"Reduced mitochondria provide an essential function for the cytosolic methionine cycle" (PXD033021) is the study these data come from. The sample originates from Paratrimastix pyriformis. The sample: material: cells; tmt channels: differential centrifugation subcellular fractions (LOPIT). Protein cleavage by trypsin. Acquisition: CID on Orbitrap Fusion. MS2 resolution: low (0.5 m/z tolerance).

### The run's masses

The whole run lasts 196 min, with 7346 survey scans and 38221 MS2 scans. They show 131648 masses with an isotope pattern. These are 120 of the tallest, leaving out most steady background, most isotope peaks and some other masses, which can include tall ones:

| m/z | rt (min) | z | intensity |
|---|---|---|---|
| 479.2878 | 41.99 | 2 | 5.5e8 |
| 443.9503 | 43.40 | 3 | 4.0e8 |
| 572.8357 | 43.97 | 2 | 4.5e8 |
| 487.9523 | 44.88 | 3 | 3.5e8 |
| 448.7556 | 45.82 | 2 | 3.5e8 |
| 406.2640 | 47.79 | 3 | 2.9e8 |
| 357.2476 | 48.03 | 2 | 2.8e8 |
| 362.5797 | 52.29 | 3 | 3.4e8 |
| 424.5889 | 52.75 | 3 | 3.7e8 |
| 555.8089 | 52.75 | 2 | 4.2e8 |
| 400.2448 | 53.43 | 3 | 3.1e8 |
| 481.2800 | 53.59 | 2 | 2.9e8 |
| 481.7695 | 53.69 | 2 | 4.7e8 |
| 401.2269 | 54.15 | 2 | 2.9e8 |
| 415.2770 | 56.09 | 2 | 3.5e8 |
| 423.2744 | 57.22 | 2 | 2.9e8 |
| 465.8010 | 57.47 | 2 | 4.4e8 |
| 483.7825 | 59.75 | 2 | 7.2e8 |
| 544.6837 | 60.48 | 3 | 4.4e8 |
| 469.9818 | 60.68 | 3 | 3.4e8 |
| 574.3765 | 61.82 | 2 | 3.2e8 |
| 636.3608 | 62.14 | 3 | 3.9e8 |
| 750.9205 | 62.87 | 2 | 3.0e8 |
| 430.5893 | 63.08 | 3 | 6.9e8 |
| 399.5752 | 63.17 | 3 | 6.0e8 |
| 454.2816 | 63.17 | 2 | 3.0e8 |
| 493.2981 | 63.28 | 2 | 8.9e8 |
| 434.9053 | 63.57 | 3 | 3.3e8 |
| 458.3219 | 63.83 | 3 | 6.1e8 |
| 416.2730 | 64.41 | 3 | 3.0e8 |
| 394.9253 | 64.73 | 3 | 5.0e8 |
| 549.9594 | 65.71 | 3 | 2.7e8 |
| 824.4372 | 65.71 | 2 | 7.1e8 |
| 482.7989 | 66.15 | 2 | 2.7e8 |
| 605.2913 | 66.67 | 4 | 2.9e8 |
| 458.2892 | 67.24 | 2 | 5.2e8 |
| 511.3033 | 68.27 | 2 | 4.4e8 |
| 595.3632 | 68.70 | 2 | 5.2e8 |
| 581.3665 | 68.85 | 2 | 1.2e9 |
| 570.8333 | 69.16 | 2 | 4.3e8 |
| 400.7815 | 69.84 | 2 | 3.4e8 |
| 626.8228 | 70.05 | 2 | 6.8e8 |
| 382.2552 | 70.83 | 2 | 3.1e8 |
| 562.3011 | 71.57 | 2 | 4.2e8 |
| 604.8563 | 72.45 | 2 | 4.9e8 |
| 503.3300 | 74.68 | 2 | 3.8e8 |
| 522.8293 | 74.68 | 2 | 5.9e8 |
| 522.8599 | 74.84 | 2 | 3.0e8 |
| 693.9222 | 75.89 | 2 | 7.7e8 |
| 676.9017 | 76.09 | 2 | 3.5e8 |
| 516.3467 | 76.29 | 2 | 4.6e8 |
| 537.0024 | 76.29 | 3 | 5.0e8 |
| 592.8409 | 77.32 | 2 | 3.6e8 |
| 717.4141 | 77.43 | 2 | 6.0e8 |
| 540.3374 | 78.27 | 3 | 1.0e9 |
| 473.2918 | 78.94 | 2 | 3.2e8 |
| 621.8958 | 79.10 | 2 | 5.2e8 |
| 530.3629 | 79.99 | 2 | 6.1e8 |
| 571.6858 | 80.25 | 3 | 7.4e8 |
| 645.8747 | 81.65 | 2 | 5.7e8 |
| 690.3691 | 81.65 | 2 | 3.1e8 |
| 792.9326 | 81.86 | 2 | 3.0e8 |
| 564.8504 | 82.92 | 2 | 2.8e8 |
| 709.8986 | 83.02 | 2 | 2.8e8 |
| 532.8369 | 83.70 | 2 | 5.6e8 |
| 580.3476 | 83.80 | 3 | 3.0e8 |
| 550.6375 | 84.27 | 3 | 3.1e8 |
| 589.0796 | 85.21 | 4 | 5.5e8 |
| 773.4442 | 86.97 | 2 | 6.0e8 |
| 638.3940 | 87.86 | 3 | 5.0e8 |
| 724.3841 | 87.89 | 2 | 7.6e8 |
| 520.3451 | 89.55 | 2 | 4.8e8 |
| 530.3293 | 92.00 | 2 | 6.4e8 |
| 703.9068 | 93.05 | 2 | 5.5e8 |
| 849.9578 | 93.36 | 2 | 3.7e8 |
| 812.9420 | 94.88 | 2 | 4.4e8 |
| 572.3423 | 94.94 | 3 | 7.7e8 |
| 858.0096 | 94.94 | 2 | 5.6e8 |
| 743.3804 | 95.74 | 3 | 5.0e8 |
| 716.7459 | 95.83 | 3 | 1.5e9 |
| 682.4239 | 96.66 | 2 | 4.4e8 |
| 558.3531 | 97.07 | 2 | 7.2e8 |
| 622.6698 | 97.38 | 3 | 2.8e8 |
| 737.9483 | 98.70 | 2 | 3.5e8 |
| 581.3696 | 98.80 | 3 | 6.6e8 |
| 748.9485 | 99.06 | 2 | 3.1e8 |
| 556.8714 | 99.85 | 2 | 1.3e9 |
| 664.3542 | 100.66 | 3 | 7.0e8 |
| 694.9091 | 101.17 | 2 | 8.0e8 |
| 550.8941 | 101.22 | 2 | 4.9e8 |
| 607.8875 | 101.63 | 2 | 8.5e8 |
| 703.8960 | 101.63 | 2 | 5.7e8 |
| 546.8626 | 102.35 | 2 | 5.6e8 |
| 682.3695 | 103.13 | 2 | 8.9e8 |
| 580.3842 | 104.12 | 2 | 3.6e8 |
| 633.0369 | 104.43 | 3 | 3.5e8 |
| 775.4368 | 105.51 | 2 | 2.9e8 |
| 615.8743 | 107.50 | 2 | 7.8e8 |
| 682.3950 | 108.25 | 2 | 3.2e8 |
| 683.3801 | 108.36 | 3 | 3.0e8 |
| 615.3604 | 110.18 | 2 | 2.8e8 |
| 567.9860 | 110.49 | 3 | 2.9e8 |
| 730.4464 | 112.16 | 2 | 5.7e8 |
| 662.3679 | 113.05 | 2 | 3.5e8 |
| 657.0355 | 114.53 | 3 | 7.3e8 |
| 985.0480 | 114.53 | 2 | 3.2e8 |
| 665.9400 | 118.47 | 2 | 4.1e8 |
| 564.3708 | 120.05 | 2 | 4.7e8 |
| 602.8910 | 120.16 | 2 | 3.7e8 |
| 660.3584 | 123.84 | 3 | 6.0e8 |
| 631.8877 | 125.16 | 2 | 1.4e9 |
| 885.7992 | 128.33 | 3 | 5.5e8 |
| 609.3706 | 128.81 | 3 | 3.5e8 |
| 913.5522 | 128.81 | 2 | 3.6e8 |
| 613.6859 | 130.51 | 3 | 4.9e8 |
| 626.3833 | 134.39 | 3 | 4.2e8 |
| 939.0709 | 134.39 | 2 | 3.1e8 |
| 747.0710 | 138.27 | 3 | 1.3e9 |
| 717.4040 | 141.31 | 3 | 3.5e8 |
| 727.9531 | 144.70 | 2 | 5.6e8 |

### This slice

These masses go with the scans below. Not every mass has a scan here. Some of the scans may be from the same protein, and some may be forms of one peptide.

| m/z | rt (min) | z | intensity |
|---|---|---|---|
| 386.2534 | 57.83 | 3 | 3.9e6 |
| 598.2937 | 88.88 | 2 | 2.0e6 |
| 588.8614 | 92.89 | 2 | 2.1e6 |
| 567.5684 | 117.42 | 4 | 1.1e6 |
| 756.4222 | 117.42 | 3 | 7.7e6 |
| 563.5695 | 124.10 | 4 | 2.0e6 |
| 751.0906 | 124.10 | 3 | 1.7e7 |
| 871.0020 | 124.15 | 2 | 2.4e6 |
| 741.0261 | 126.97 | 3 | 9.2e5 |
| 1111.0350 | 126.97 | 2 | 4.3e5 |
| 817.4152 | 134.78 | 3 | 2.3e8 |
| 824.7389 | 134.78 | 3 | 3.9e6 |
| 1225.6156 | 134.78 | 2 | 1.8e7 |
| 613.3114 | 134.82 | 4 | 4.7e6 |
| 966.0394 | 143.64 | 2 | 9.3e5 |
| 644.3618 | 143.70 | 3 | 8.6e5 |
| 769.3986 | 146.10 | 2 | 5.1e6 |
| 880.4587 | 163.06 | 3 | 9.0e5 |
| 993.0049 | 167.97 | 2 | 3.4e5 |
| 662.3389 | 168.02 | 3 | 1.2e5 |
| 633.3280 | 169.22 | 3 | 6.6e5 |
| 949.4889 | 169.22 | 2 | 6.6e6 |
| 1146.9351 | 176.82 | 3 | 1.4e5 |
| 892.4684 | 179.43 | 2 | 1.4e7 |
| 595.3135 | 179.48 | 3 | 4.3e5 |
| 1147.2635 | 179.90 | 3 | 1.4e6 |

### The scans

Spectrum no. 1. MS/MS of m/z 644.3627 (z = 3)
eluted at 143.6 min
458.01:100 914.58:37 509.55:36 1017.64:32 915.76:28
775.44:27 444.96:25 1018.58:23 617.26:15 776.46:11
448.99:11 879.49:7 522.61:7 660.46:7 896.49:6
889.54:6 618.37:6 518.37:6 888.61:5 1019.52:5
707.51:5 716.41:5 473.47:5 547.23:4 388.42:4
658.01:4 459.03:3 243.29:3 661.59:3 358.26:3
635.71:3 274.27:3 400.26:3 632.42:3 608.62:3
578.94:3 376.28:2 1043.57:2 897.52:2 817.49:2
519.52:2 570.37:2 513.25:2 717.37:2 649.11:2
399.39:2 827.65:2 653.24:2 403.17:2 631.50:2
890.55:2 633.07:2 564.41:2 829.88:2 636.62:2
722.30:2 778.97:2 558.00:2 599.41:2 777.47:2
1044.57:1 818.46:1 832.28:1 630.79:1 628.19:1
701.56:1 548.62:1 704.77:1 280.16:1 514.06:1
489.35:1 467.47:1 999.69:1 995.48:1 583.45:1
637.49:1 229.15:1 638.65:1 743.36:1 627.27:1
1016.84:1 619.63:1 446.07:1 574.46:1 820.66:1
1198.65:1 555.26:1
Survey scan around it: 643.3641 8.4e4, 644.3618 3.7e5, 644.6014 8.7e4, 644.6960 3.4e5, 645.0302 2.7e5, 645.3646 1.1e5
First choice: [+229.1629]-AVFLDLEPTVVDEVR 0.99
Peak assignments: y2 (274.27); y4 (518.37); y5 (617.26); y6 (716.41); y7 (817.49); y8 (914.58); y8^2+ (458.01); y9 (1043.57); y10^2+ (578.94); b2 (400.26); b3 (547.23); b4 (660.46); b5 (775.44); b6 (888.61); b6^2+ (444.96); b7 (1017.64); b7^2+ (509.55); b9^2+ (608.62); b10^2+ (658.01); b11^2+ (707.51); y8-H2O (896.49); y8-H2O^2+ (448.99); y9-H2O^2+ (513.25); a4 (632.42); y4 iso1 (519.52); y5 iso1 (618.37); b4 iso1 (661.59); y6 iso1 (717.37); b5 iso1 (776.46); y7 iso1 (818.46); b7 iso1 (1018.58); y9 iso1 (1044.57)

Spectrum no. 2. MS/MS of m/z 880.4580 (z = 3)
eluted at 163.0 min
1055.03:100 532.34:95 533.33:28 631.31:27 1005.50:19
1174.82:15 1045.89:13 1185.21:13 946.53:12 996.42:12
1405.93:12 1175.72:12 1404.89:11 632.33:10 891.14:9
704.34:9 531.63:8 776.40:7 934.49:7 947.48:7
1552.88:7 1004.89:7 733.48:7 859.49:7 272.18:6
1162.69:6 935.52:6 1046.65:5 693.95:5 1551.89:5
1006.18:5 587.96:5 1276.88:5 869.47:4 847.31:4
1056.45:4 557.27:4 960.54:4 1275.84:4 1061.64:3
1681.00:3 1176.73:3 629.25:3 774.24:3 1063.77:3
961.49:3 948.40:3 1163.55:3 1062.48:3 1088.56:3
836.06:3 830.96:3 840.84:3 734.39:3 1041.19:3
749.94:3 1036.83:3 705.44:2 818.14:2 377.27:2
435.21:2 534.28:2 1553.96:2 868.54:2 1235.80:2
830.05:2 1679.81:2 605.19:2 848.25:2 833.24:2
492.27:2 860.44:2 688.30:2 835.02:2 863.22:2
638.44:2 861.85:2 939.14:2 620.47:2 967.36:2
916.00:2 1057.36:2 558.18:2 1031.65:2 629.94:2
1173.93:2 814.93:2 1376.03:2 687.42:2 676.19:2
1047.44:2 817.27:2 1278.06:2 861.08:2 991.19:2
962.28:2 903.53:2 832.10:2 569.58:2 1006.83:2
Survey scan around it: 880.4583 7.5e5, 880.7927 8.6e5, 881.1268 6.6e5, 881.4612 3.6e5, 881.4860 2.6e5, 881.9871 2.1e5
First choice: [+229.1629]-FDGALNVDITEFQTN[+0.9840]LVPYPR 0.95
Peak assignments: y2 (272.18); y3 (435.21); y4 (532.34); y5 (631.31); y7 (859.49); y8 (960.54); y9 (1088.56); y10 (1235.80); b1 (377.27); b7 (946.53); b8 (1061.64); b9 (1174.82); b10 (1275.84); b11 (1404.89); b12 (1551.89); b12^2+ (776.40); b14^2+ (891.14); b16^2+ (1005.50); b17^2+ (1055.03); b11-H2O^2+ (693.95); b16-H2O^2+ or b16-NH3^2+ (996.42); y18^2+ or b17-H2O^2+ (1045.89); y4 iso1 (533.33); y5 iso1 (632.33); y7 iso1 (860.44); b7 iso1 (947.48); y8 iso1 (961.49); b9 iso1 (1175.72); b11 iso1 (1405.93)

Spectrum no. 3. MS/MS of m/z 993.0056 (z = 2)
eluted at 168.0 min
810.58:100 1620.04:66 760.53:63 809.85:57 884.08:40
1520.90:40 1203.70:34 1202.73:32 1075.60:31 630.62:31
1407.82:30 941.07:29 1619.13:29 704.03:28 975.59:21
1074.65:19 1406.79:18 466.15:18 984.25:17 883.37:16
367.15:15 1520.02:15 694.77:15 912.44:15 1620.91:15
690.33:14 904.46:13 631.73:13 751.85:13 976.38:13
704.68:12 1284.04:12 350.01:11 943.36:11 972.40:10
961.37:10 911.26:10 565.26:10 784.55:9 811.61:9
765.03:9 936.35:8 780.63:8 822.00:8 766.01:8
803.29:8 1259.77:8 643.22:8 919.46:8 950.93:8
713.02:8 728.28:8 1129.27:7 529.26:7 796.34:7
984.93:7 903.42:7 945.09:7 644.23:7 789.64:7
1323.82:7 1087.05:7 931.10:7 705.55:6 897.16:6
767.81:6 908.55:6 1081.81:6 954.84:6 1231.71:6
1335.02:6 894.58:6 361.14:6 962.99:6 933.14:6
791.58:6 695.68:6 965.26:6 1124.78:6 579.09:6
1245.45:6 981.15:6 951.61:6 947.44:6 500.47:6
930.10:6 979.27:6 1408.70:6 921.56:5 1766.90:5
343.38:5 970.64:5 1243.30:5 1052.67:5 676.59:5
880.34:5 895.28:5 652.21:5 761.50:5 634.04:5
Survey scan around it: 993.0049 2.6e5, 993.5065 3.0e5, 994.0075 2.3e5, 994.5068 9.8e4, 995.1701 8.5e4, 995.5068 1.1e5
First choice: [+229.1629]-LADNC[+57.0215]TGLQGFLVFNS 0.99
Peak assignments: y3 (367.15); y4 (466.15); y10 (1081.81); b1 (343.38); b3 (529.26); b5 (803.29); b6 (904.46); b7 (961.37); b8 (1074.65); b9 (1202.73); b10 (1259.77); b11 (1406.79); b12 (1520.02); b13 (1619.13); y8-NH3 (894.58); b7-H2O (943.36); a10 (1231.71); p-H2O^2+ (984.25)

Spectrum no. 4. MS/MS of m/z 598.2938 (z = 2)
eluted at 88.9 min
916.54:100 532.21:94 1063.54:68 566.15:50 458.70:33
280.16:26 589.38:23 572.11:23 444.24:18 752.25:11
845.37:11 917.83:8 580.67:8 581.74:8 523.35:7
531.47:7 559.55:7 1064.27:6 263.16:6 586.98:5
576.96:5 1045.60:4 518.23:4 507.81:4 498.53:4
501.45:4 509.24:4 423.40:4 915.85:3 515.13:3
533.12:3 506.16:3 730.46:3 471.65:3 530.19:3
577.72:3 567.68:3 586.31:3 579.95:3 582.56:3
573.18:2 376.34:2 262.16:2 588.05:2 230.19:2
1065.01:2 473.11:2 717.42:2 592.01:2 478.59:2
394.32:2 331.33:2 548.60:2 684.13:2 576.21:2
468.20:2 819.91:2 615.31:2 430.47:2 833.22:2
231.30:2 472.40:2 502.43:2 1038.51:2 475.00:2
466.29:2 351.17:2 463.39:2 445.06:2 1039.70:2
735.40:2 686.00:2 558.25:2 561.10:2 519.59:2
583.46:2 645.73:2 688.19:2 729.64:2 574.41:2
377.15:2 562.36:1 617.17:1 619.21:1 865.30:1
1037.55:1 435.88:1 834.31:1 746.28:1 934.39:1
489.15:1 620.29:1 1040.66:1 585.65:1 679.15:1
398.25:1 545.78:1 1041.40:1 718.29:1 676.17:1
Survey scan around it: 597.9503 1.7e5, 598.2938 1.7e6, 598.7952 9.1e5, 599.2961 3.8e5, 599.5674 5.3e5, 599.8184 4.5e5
First choice: [+229.1629]-TIGGGDDAFN 0.99
Peak assignments: y2 (280.16); y8 (752.25); b1 (331.33); b2 (444.24); b3 (501.45); b6 (730.46); b7 (845.37); b8 (916.54); b9 (1063.54); y2-H2O (262.16); y2-NH3 (263.16); b9-H2O (1045.60); p-H2O^2+ (589.38); b2 iso1 (445.06)

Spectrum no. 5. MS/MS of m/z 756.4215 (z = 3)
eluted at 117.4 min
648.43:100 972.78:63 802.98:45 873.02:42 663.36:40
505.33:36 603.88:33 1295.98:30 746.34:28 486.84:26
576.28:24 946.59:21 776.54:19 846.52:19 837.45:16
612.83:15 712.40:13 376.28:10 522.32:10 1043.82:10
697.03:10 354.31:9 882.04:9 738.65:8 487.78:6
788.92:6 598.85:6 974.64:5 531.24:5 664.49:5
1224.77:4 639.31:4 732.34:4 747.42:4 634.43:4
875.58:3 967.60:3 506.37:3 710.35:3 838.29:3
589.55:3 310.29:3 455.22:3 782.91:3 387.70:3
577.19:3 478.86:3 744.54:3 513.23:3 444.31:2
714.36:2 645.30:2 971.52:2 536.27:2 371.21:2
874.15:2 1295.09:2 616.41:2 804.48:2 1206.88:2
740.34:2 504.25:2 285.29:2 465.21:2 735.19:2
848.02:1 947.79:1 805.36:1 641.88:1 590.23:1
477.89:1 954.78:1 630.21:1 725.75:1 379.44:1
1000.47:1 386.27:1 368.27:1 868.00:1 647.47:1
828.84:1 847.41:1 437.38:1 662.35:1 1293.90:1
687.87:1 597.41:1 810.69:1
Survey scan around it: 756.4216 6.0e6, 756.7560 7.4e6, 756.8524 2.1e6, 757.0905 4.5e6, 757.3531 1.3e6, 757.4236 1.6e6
First choice: [+229.1629]-IHFM[+15.9949]LSSYAPVISAEK[+229.1629] 0.99
Peak assignments: y1 (376.28); y2 (505.33); y3 (576.28); y4 (663.36); y5 (776.54); y6 (875.58); y7 (972.78); y7^2+ (486.84); y8 (1043.82); y8^2+ (522.32); y9^2+ (603.88); b5^2+ (444.31); b6 (974.64); b8 (1224.77); b8^2+ (612.83); b9^2+ (648.43); b10^2+ (697.03); b11^2+ (746.34); b12^2+ (802.98); b13^2+ (846.52); b14^2+ (882.04); b13-H2O^2+ (837.45); b14-H2O^2+ (873.02); b15^2+ or a6 (946.59); y2 iso1 (506.37); y3 iso1 (577.19); y4 iso1 (664.49)

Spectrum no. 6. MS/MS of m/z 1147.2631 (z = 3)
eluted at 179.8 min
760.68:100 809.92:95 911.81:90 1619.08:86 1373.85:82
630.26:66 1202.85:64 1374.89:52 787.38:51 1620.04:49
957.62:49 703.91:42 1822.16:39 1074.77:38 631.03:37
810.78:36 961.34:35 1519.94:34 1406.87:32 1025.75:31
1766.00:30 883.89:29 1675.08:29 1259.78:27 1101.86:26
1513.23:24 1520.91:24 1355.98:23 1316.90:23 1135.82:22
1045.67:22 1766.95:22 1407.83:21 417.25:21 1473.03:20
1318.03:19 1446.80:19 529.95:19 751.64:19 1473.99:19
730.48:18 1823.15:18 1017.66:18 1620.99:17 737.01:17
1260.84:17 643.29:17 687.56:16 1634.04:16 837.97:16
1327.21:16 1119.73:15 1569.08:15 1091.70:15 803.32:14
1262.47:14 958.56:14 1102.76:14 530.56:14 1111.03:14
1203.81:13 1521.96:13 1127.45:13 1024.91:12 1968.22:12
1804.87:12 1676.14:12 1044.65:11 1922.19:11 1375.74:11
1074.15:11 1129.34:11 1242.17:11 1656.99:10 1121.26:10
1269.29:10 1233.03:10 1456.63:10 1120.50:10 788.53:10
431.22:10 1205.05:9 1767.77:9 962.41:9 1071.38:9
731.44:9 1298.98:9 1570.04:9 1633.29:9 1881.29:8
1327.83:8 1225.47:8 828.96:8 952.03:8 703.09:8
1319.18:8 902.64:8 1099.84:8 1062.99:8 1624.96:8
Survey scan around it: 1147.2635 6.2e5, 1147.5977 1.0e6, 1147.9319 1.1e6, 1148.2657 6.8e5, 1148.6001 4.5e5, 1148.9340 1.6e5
First choice: [+229.1629]-LADNC[+57.0215]TGLQGFLVFN[+0.9840]SVGGGTGSGLGSLLLER 0.35
Peak assignments: y3 (417.25); y4 (530.56); y6 (730.48); y7 (787.38); y9 (957.62); y10 (1044.65); y11 (1101.86); y12 (1202.85); y14 (1316.90); y15 (1373.85); y15^2+ (687.56); y16 (1473.03); y16^2+ (737.01); y18 (1675.08); y18^2+ (837.97); y19 (1822.16); y19^2+ (911.81); y20^2+ (961.34); y21^2+ (1017.66); y29^2+ (1456.63); b8 (1074.77); b11 (1406.87); b12 (1519.94); b12^2+ (760.68); b13 (1619.08); b14 (1766.00); b15 (1881.29); b16 (1968.22); b18^2+ (1062.99); b23^2+ (1242.17); b25^2+ (1327.21); b30^2+ (1569.08); y19-H2O^2+ (902.64); y23^2+ or b20^2+ (1119.73); y13 or b10 (1259.78); b26^2+ or y15-H2O (1355.98); y6 iso1 (731.44); y7 iso1 (788.53); y9 iso1 (958.56); y11 iso1 (1102.76); y12 iso1 (1203.81); y14 iso1 (1318.03); y15 iso1 (1374.89); b11 iso1 (1407.83); y16 iso1 (1473.99); b12 iso1 (1520.91); b13 iso1 (1620.04); y18 iso1 (1676.14); b14 iso1 (1766.95); y19 iso1 (1823.15)

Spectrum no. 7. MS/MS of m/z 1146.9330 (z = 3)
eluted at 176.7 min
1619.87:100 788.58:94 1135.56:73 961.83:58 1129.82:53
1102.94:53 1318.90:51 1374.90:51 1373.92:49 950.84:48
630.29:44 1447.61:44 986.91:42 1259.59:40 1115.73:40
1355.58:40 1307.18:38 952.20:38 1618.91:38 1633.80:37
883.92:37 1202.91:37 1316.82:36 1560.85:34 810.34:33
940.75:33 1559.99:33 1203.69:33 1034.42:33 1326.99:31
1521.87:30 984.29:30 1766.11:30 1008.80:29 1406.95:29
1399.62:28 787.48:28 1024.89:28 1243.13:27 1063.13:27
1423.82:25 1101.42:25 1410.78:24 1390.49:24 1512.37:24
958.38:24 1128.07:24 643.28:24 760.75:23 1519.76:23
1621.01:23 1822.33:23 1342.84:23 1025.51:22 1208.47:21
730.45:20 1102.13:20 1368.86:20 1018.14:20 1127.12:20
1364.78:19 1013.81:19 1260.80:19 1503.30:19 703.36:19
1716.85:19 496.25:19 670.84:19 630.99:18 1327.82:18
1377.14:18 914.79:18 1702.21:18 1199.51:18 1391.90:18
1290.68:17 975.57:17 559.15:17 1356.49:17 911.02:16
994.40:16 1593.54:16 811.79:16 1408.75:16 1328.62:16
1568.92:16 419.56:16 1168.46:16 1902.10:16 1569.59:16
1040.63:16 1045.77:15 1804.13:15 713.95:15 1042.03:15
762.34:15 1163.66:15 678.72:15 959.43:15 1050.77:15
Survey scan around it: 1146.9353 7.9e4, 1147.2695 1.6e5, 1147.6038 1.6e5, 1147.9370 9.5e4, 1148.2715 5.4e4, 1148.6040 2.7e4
Compared with scan 3, this peptide measures about 1453.78 Da heavier. Shared peaks include scan 3's b7, b11, b12 and b13.
First choice: [+229.1629]-LADNC[+57.0215]TGLQGFLVFNSVGGGTGSGLGSLLLER 0.99
Peak assignments: y6 (730.45); y7 (787.48); y12 (1202.91); y14 (1316.82); y15 (1373.92); y17 (1559.99); y19^2+ (911.02); y27^2+ (1318.90); b7 (961.83); b11 (1406.95); b12 (1519.76); b13 (1618.91); b14 (1766.11); b16^2+ (984.29); b25^2+ (1326.99); b26^2+ (1355.58); b17-H2O^2+ (1024.89); y13 or b10 (1259.59); y15 iso1 (1374.90); y17 iso1 (1560.85)

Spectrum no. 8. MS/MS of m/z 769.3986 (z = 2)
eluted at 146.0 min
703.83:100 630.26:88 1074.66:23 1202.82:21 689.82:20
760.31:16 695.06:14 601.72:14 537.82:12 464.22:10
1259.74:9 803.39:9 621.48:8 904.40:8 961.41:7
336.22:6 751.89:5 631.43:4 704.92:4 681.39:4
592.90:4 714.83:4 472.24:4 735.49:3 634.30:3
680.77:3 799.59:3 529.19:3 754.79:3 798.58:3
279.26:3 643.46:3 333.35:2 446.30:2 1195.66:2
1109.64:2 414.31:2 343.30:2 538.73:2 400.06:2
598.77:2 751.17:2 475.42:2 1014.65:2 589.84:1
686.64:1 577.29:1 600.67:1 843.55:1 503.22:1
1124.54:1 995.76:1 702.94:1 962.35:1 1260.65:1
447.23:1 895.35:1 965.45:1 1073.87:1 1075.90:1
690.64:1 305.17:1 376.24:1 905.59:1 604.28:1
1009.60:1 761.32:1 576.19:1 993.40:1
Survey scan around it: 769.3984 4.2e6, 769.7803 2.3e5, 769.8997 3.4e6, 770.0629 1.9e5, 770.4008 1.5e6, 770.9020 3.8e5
Relative to scan 3, this peptide measures about 447.21 Da lighter. The peaks in common include scan 3's b1, b3, b5, b6, b7, b8, b9 and b10. Moved by the same mass: that scan's y10 to 634.30 (y6 here).
First choice: [+229.1629]-LADNC[+57.0215]TGLQGFL 0.99
Peak assignments: y2 (279.26); y3 (336.22); y4 (464.22); y6 (634.30); y7 (735.49); y11 (1195.66); b1 (343.30); b2 (414.31); b3 (529.19); b4 (643.46); b5 (803.39); b6 (904.40); b7 (961.41); b8 (1074.66); b9 (1202.82); b10 (1259.74); y4-H2O (446.30); p-H2O^2+ (760.31); b6 iso1 (905.59); b7 iso1 (962.35); b10 iso1 (1260.65)

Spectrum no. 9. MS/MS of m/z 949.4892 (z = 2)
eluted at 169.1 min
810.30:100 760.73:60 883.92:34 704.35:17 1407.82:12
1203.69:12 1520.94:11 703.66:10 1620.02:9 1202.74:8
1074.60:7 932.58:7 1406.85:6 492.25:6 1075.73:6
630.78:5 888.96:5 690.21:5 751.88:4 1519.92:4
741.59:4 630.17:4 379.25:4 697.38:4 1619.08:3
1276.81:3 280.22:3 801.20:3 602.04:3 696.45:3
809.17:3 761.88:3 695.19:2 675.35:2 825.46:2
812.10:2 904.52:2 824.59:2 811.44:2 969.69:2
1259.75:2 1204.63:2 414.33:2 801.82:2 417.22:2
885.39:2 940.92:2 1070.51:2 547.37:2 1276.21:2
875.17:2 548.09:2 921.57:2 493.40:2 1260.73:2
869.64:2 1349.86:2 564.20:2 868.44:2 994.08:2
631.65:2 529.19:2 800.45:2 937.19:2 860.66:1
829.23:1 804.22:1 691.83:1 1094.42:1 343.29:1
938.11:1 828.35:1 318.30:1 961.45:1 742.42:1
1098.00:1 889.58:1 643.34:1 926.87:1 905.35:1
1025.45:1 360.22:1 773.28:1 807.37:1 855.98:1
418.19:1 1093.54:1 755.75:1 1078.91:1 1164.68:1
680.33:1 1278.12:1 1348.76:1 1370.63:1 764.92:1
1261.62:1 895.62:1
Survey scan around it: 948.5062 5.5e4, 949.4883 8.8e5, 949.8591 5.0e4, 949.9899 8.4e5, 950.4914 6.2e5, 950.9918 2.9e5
Against scan 3, the neutral mass is about 87.03 Da lighter. Shared peaks include scan 3's b6, b8, b9, b10, b11, b12 and b13. Shifted by that mass: scan 3's y3 to 280.22 (y2 here), y4 to 379.25 (y3 here).
First choice: [+229.1629]-LADNC[+57.0215]TGLQGFLVFN 0.90
Peak assignments: y2 (280.22); y3 (379.25); y4 (492.25); y6 (696.45); y7 (824.59); b2 (414.33); b6 (904.52); b8 (1074.60); b9 (1202.74); b10 (1259.75); b11 (1406.85); b12 (1519.92); b13 (1619.08); y4 iso1 (493.40); b6 iso1 (905.35); b8 iso1 (1075.73); b10 iso1 (1260.73)

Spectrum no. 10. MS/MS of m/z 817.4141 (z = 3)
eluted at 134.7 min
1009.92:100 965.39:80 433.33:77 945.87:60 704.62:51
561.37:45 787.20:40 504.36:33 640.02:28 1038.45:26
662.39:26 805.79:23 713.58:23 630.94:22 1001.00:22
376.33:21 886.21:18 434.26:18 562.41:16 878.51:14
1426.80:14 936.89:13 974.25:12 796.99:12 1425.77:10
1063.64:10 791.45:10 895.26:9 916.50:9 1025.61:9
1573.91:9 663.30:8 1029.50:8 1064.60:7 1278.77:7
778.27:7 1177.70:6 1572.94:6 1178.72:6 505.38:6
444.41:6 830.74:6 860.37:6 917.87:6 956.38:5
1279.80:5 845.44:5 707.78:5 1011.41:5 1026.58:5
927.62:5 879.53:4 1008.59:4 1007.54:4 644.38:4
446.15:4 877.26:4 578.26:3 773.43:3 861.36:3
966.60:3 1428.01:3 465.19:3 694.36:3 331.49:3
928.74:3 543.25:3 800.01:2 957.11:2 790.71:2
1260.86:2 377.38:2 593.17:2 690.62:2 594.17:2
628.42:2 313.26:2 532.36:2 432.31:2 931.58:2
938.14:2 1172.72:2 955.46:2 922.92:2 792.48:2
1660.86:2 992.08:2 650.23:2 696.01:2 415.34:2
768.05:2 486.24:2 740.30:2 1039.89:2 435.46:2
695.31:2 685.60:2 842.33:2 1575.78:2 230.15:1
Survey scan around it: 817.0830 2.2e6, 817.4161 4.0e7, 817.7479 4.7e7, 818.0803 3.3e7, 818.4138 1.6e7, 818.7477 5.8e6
Compared with scan 4, the neutral mass is about 1254.65 Da heavier. The peaks in common include scan 4's b2, b7, b8 and b9.
First choice: [+229.1629]-TIGGGDDAFNTFFSETGAGK[+229.1629] 0.99
Peak assignments: y1 (376.33); y2 (433.33); y3 (504.36); y4 (561.37); y5 (662.39); y6 (791.45); y7 (878.51); y8 (1025.61); y11^2+ (694.36); b2 (444.41); b7 (845.44); b8 (916.50); b9 (1063.64); b10 (1177.70); b11 (1278.77); b11^2+ (640.02); b12 (1425.77); b12^2+ (713.58); b13^2+ (787.20); b15^2+ (895.26); b16^2+ (945.87); b17^2+ (974.25); b18^2+ (1009.92); b19^2+ (1038.45); y5-H2O (644.38); y6-H2O (773.43); y8-H2O (1007.54); y8-NH3 (1008.59); y10-H2O^2+ (628.42); b11-H2O^2+ (630.94); b12-H2O^2+ (704.62); b15-H2O^2+ (886.21); y1 iso1 (377.38); y2 iso1 (434.26); y3 iso1 (505.38); y4 iso1 (562.41); y5 iso1 (663.30); y6 iso1 (792.48); y7 iso1 (879.53); y8 iso1 (1026.58); b9 iso1 (1064.60); b11 iso1 (1279.80)

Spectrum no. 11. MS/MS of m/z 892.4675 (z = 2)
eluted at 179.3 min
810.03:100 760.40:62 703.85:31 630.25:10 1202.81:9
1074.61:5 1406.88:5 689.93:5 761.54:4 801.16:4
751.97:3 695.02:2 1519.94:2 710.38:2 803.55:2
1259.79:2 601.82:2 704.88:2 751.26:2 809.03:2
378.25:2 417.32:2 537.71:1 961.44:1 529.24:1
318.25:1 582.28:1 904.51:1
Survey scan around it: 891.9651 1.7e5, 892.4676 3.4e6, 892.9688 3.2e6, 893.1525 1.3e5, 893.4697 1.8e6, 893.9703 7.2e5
Compared with scan 9, the neutral mass is about 114.04 Da lighter. Shared peaks include that scan's b6, b8, b9, b10, b11 and b12. Shifted by that mass: scan 9's y4 to 378.25 (y3 here), y7 to 710.38 (y6 here).
First choice: [+229.1629]-LADNC[+57.0215]TGLQGFLVF 0.90
Peak assignments: y3 (378.25); y6 (710.38); b5 (803.55); b6 (904.51); b8 (1074.61); b9 (1202.81); b10 (1259.79); b11 (1406.88); b12 (1519.94)

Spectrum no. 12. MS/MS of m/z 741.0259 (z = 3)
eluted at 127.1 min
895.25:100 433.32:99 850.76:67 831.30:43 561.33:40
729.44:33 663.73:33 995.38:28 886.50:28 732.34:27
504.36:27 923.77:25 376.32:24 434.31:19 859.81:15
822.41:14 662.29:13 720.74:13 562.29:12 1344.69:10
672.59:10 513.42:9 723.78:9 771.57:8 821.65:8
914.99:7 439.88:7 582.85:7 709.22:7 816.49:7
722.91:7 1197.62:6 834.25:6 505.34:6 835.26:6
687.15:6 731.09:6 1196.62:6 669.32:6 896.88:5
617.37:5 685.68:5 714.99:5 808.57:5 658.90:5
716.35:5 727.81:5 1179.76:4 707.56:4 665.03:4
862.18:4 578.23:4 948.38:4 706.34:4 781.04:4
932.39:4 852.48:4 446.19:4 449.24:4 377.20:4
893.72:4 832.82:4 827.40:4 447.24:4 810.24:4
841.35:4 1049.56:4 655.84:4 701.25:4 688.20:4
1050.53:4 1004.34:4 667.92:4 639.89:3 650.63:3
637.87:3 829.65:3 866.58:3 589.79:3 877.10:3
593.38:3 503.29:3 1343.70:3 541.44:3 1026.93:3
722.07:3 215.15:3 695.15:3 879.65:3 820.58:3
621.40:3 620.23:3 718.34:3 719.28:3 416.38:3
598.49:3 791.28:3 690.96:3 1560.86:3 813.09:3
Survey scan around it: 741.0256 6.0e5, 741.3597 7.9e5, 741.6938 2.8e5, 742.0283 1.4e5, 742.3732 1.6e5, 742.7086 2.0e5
Compared with scan 10, the neutral mass is about 229.16 Da lighter. Recurring here: that scan's y1, y2, y3, y4 and y5. Moved by the same mass, divided by the ion's charge: that scan's b2 to 215.15, b10 to 948.38, b11 to 1049.56, b12 to 1196.62, b13^2+ to 672.59.
First choice: TIGGGDDAFNTFFSETGAGK[+229.1629] 0.99
Peak assignments: y1 (376.32); y2 (433.32); y3 (504.36); y4 (561.33); y5 (662.29); y8^2+ (513.42); b2 (215.15); b10 (948.38); b11 (1049.56); b12 (1196.62); b13 (1343.70); b13^2+ (672.59); b16^2+ (831.30); b17^2+ (859.81); b18^2+ (895.25); b19^2+ (923.77); b8-H2O (669.32); b17-H2O^2+ (850.76); y18-NH3^2+ or y18-H2O^2+ (995.38); y1 iso1 (377.20); y2 iso1 (434.31); y3 iso1 (505.34); y4 iso1 (562.29)

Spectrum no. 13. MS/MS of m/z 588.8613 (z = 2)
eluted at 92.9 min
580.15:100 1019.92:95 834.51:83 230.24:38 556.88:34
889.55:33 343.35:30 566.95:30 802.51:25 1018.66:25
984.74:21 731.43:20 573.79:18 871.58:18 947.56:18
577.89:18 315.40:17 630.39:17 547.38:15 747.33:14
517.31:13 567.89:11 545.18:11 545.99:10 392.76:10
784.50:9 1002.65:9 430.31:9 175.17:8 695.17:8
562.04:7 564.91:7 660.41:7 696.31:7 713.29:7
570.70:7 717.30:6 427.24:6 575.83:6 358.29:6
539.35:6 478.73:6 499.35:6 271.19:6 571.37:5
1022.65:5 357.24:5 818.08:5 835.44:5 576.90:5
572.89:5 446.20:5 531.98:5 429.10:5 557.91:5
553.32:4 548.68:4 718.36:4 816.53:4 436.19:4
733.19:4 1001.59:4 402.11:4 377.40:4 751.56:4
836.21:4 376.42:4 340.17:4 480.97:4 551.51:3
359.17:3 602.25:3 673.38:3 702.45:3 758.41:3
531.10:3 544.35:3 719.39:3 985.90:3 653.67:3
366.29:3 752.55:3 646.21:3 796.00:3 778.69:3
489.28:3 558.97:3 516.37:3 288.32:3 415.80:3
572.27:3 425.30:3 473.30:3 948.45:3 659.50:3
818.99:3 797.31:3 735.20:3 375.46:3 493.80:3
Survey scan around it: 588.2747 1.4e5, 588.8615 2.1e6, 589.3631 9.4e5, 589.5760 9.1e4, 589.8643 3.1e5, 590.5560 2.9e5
First choice: [+229.1629]-ISSLTASLR 0.99
Peak assignments: y1 (175.17); y2 (288.32); y4 (446.20); y5 (547.38); y6 (660.41); y7 (747.33); y8 (834.51); b1 (343.35); b2 (430.31); b3 (517.31); b4 (630.39); b5 (731.43); b6 (802.51); b7 (889.55); b8 (1002.65); y2-NH3 (271.19); y3-H2O (357.24); y8-H2O (816.53); b3-H2O (499.35); b6-H2O (784.50); b7-H2O (871.58); a1 (315.40); a3 (489.28); p-H2O^2+ (580.15); y8 iso1 (835.44)

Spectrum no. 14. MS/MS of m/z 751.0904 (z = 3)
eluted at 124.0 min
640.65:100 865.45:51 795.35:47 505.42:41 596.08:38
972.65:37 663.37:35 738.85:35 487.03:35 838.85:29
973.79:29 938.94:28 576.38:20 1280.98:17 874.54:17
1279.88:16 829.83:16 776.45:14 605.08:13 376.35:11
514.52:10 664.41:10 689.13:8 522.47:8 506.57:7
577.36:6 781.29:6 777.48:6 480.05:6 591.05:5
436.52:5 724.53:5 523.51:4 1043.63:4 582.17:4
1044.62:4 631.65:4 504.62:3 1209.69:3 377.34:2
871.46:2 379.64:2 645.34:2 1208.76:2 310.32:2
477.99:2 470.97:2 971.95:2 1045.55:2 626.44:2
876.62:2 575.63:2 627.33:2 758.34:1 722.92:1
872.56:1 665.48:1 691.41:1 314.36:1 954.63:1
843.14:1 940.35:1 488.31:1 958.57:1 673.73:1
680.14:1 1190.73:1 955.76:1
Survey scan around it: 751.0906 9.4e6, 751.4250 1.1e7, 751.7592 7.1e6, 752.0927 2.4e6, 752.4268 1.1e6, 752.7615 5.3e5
Compared with scan 5, the neutral mass is about 15.99 Da lighter. The peaks in common include that scan's y2, y3, y4, y5, y7, y7^2+, y8 and y8^2+. Moved by the same mass, divided by the ion's charge: that scan's b5^2+ to 436.52, b8 to 1208.76, b8^2+ to 605.08, b9^2+ to 640.65, b10^2+ to 689.13.
First choice: [+229.1629]-IHFMLSSYAPVISAEK[+229.1629] 0.99
Peak assignments: y1 (376.35); y2 (505.42); y3 (576.38); y4 (663.37); y5 (776.45); y7 (972.65); y7^2+ (487.03); y8 (1043.63); y8^2+ (522.47); b5 (871.46); b5^2+ (436.52); b6^2+ (480.05); b8 (1208.76); b8^2+ (605.08); b9 (1279.88); b9^2+ (640.65); b10^2+ (689.13); b11^2+ (738.85); b12^2+ (795.35); b13^2+ (838.85); b15^2+ (938.94); y4-H2O (645.34); b8-H2O^2+ (596.08); b13-H2O^2+ (829.83); y1 iso1 (377.34); y2 iso1 (506.57); y3 iso1 (577.36); y4 iso1 (664.41); y5 iso1 (777.48); b5 iso1 (872.56); y7 iso1 (973.79)

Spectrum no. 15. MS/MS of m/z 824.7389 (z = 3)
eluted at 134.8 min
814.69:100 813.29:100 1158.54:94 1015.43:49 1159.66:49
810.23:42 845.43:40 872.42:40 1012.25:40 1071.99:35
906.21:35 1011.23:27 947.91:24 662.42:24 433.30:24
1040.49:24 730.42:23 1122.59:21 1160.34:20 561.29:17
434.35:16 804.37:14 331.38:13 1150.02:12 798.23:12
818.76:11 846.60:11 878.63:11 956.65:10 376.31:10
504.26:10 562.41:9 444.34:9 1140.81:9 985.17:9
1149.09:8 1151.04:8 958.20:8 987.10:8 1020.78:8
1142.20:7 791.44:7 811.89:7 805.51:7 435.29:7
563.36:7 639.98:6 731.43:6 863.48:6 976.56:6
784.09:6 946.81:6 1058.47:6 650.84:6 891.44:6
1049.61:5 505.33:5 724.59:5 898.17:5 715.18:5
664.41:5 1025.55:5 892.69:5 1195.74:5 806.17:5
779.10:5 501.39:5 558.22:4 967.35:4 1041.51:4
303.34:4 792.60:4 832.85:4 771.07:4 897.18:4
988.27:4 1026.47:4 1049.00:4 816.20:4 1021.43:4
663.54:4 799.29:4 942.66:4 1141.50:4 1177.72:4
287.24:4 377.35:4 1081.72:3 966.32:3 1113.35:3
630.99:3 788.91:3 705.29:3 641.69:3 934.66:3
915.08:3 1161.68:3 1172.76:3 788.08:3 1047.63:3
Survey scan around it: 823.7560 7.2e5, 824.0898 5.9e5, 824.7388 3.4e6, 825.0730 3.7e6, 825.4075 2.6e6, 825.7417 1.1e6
First choice: no confident match

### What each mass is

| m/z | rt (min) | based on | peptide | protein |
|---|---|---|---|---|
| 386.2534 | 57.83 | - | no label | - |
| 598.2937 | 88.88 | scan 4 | [+229.1629]-TIGGGDDAFN | Tubulin alpha chain (A0ABQ8UMB2) |
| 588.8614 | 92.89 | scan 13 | [+229.1629]-ISSLTASLR | Tubulin alpha chain (A0ABQ8UMB2) |
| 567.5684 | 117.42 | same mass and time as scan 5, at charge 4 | [+229.1629]-IHFM[+15.9949]LSSYAPVISAEK[+229.1629] | Tubulin alpha chain (A0ABQ8UMB2) |
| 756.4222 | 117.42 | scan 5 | [+229.1629]-IHFM[+15.9949]LSSYAPVISAEK[+229.1629] | Tubulin alpha chain (A0ABQ8UMB2) |
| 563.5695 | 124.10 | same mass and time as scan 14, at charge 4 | [+229.1629]-IHFMLSSYAPVISAEK[+229.1629] | Tubulin alpha chain (A0ABQ8UMB2) |
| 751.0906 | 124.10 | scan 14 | [+229.1629]-IHFMLSSYAPVISAEK[+229.1629] | Tubulin alpha chain (A0ABQ8UMB2) |
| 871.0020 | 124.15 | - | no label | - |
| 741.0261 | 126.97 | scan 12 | TIGGGDDAFNTFFSETGAGK[+229.1629] | Tubulin alpha chain (A0ABQ8UMB2) |
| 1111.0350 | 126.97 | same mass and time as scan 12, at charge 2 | TIGGGDDAFNTFFSETGAGK[+229.1629] | Tubulin alpha chain (A0ABQ8UMB2) |
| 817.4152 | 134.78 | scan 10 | [+229.1629]-TIGGGDDAFNTFFSETGAGK[+229.1629] | Tubulin alpha chain (A0ABQ8UMB2) |
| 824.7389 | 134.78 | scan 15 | no label | - |
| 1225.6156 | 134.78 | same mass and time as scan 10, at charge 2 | [+229.1629]-TIGGGDDAFNTFFSETGAGK[+229.1629] | Tubulin alpha chain (A0ABQ8UMB2) |
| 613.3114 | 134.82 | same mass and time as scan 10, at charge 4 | [+229.1629]-TIGGGDDAFNTFFSETGAGK[+229.1629] | Tubulin alpha chain (A0ABQ8UMB2) |
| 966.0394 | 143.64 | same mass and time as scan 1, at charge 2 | [+229.1629]-AVFLDLEPTVVDEVR | Tubulin alpha chain (A0ABQ8UMB2) |
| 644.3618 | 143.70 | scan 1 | [+229.1629]-AVFLDLEPTVVDEVR | Tubulin alpha chain (A0ABQ8UMB2) |
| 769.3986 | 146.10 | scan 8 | [+229.1629]-LADNC[+57.0215]TGLQGFL | Tubulin alpha chain (A0ABQ8UMB2) |
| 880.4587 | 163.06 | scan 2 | [+229.1629]-FDGALNVDITEFQTN[+0.9840]LVPYPR | Tubulin alpha chain (A0ABQ8UMB2) |
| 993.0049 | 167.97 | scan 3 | [+229.1629]-LADNC[+57.0215]TGLQGFLVFNS | Tubulin alpha chain (A0ABQ8UMB2) |
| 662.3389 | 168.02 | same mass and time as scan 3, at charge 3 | [+229.1629]-LADNC[+57.0215]TGLQGFLVFNS | Tubulin alpha chain (A0ABQ8UMB2) |
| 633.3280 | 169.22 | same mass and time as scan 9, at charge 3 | [+229.1629]-LADNC[+57.0215]TGLQGFLVFN | Tubulin alpha chain (A0ABQ8UMB2) |
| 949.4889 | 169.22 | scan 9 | [+229.1629]-LADNC[+57.0215]TGLQGFLVFN | Tubulin alpha chain (A0ABQ8UMB2) |
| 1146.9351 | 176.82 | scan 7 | [+229.1629]-LADNC[+57.0215]TGLQGFLVFNSVGGGTGSGLGSLLLER | Tubulin alpha chain (A0ABQ8UMB2) |
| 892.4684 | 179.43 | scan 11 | [+229.1629]-LADNC[+57.0215]TGLQGFLVF | Tubulin alpha chain (A0ABQ8UMB2) |
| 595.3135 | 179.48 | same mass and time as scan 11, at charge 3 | [+229.1629]-LADNC[+57.0215]TGLQGFLVF | Tubulin alpha chain (A0ABQ8UMB2) |
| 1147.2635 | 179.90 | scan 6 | [+229.1629]-LADNC[+57.0215]TGLQGFLVFN[+0.9840]SVGGGTGSGLGSLLLER (only a guess) | Tubulin alpha chain (A0ABQ8UMB2), if the peptide is right |

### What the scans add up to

- Scans 1, 2, 3, 4, 5, 7, 8, 9, 10, 11, 12, 13 and 14: 11 peptides of Tubulin alpha chain (PAPYR_3322, A0ABQ8UMB2). These scans cover residues 41-60, 65-79, 125-156 and 235-280 of its 458 residues. Scan 6 may belong here too.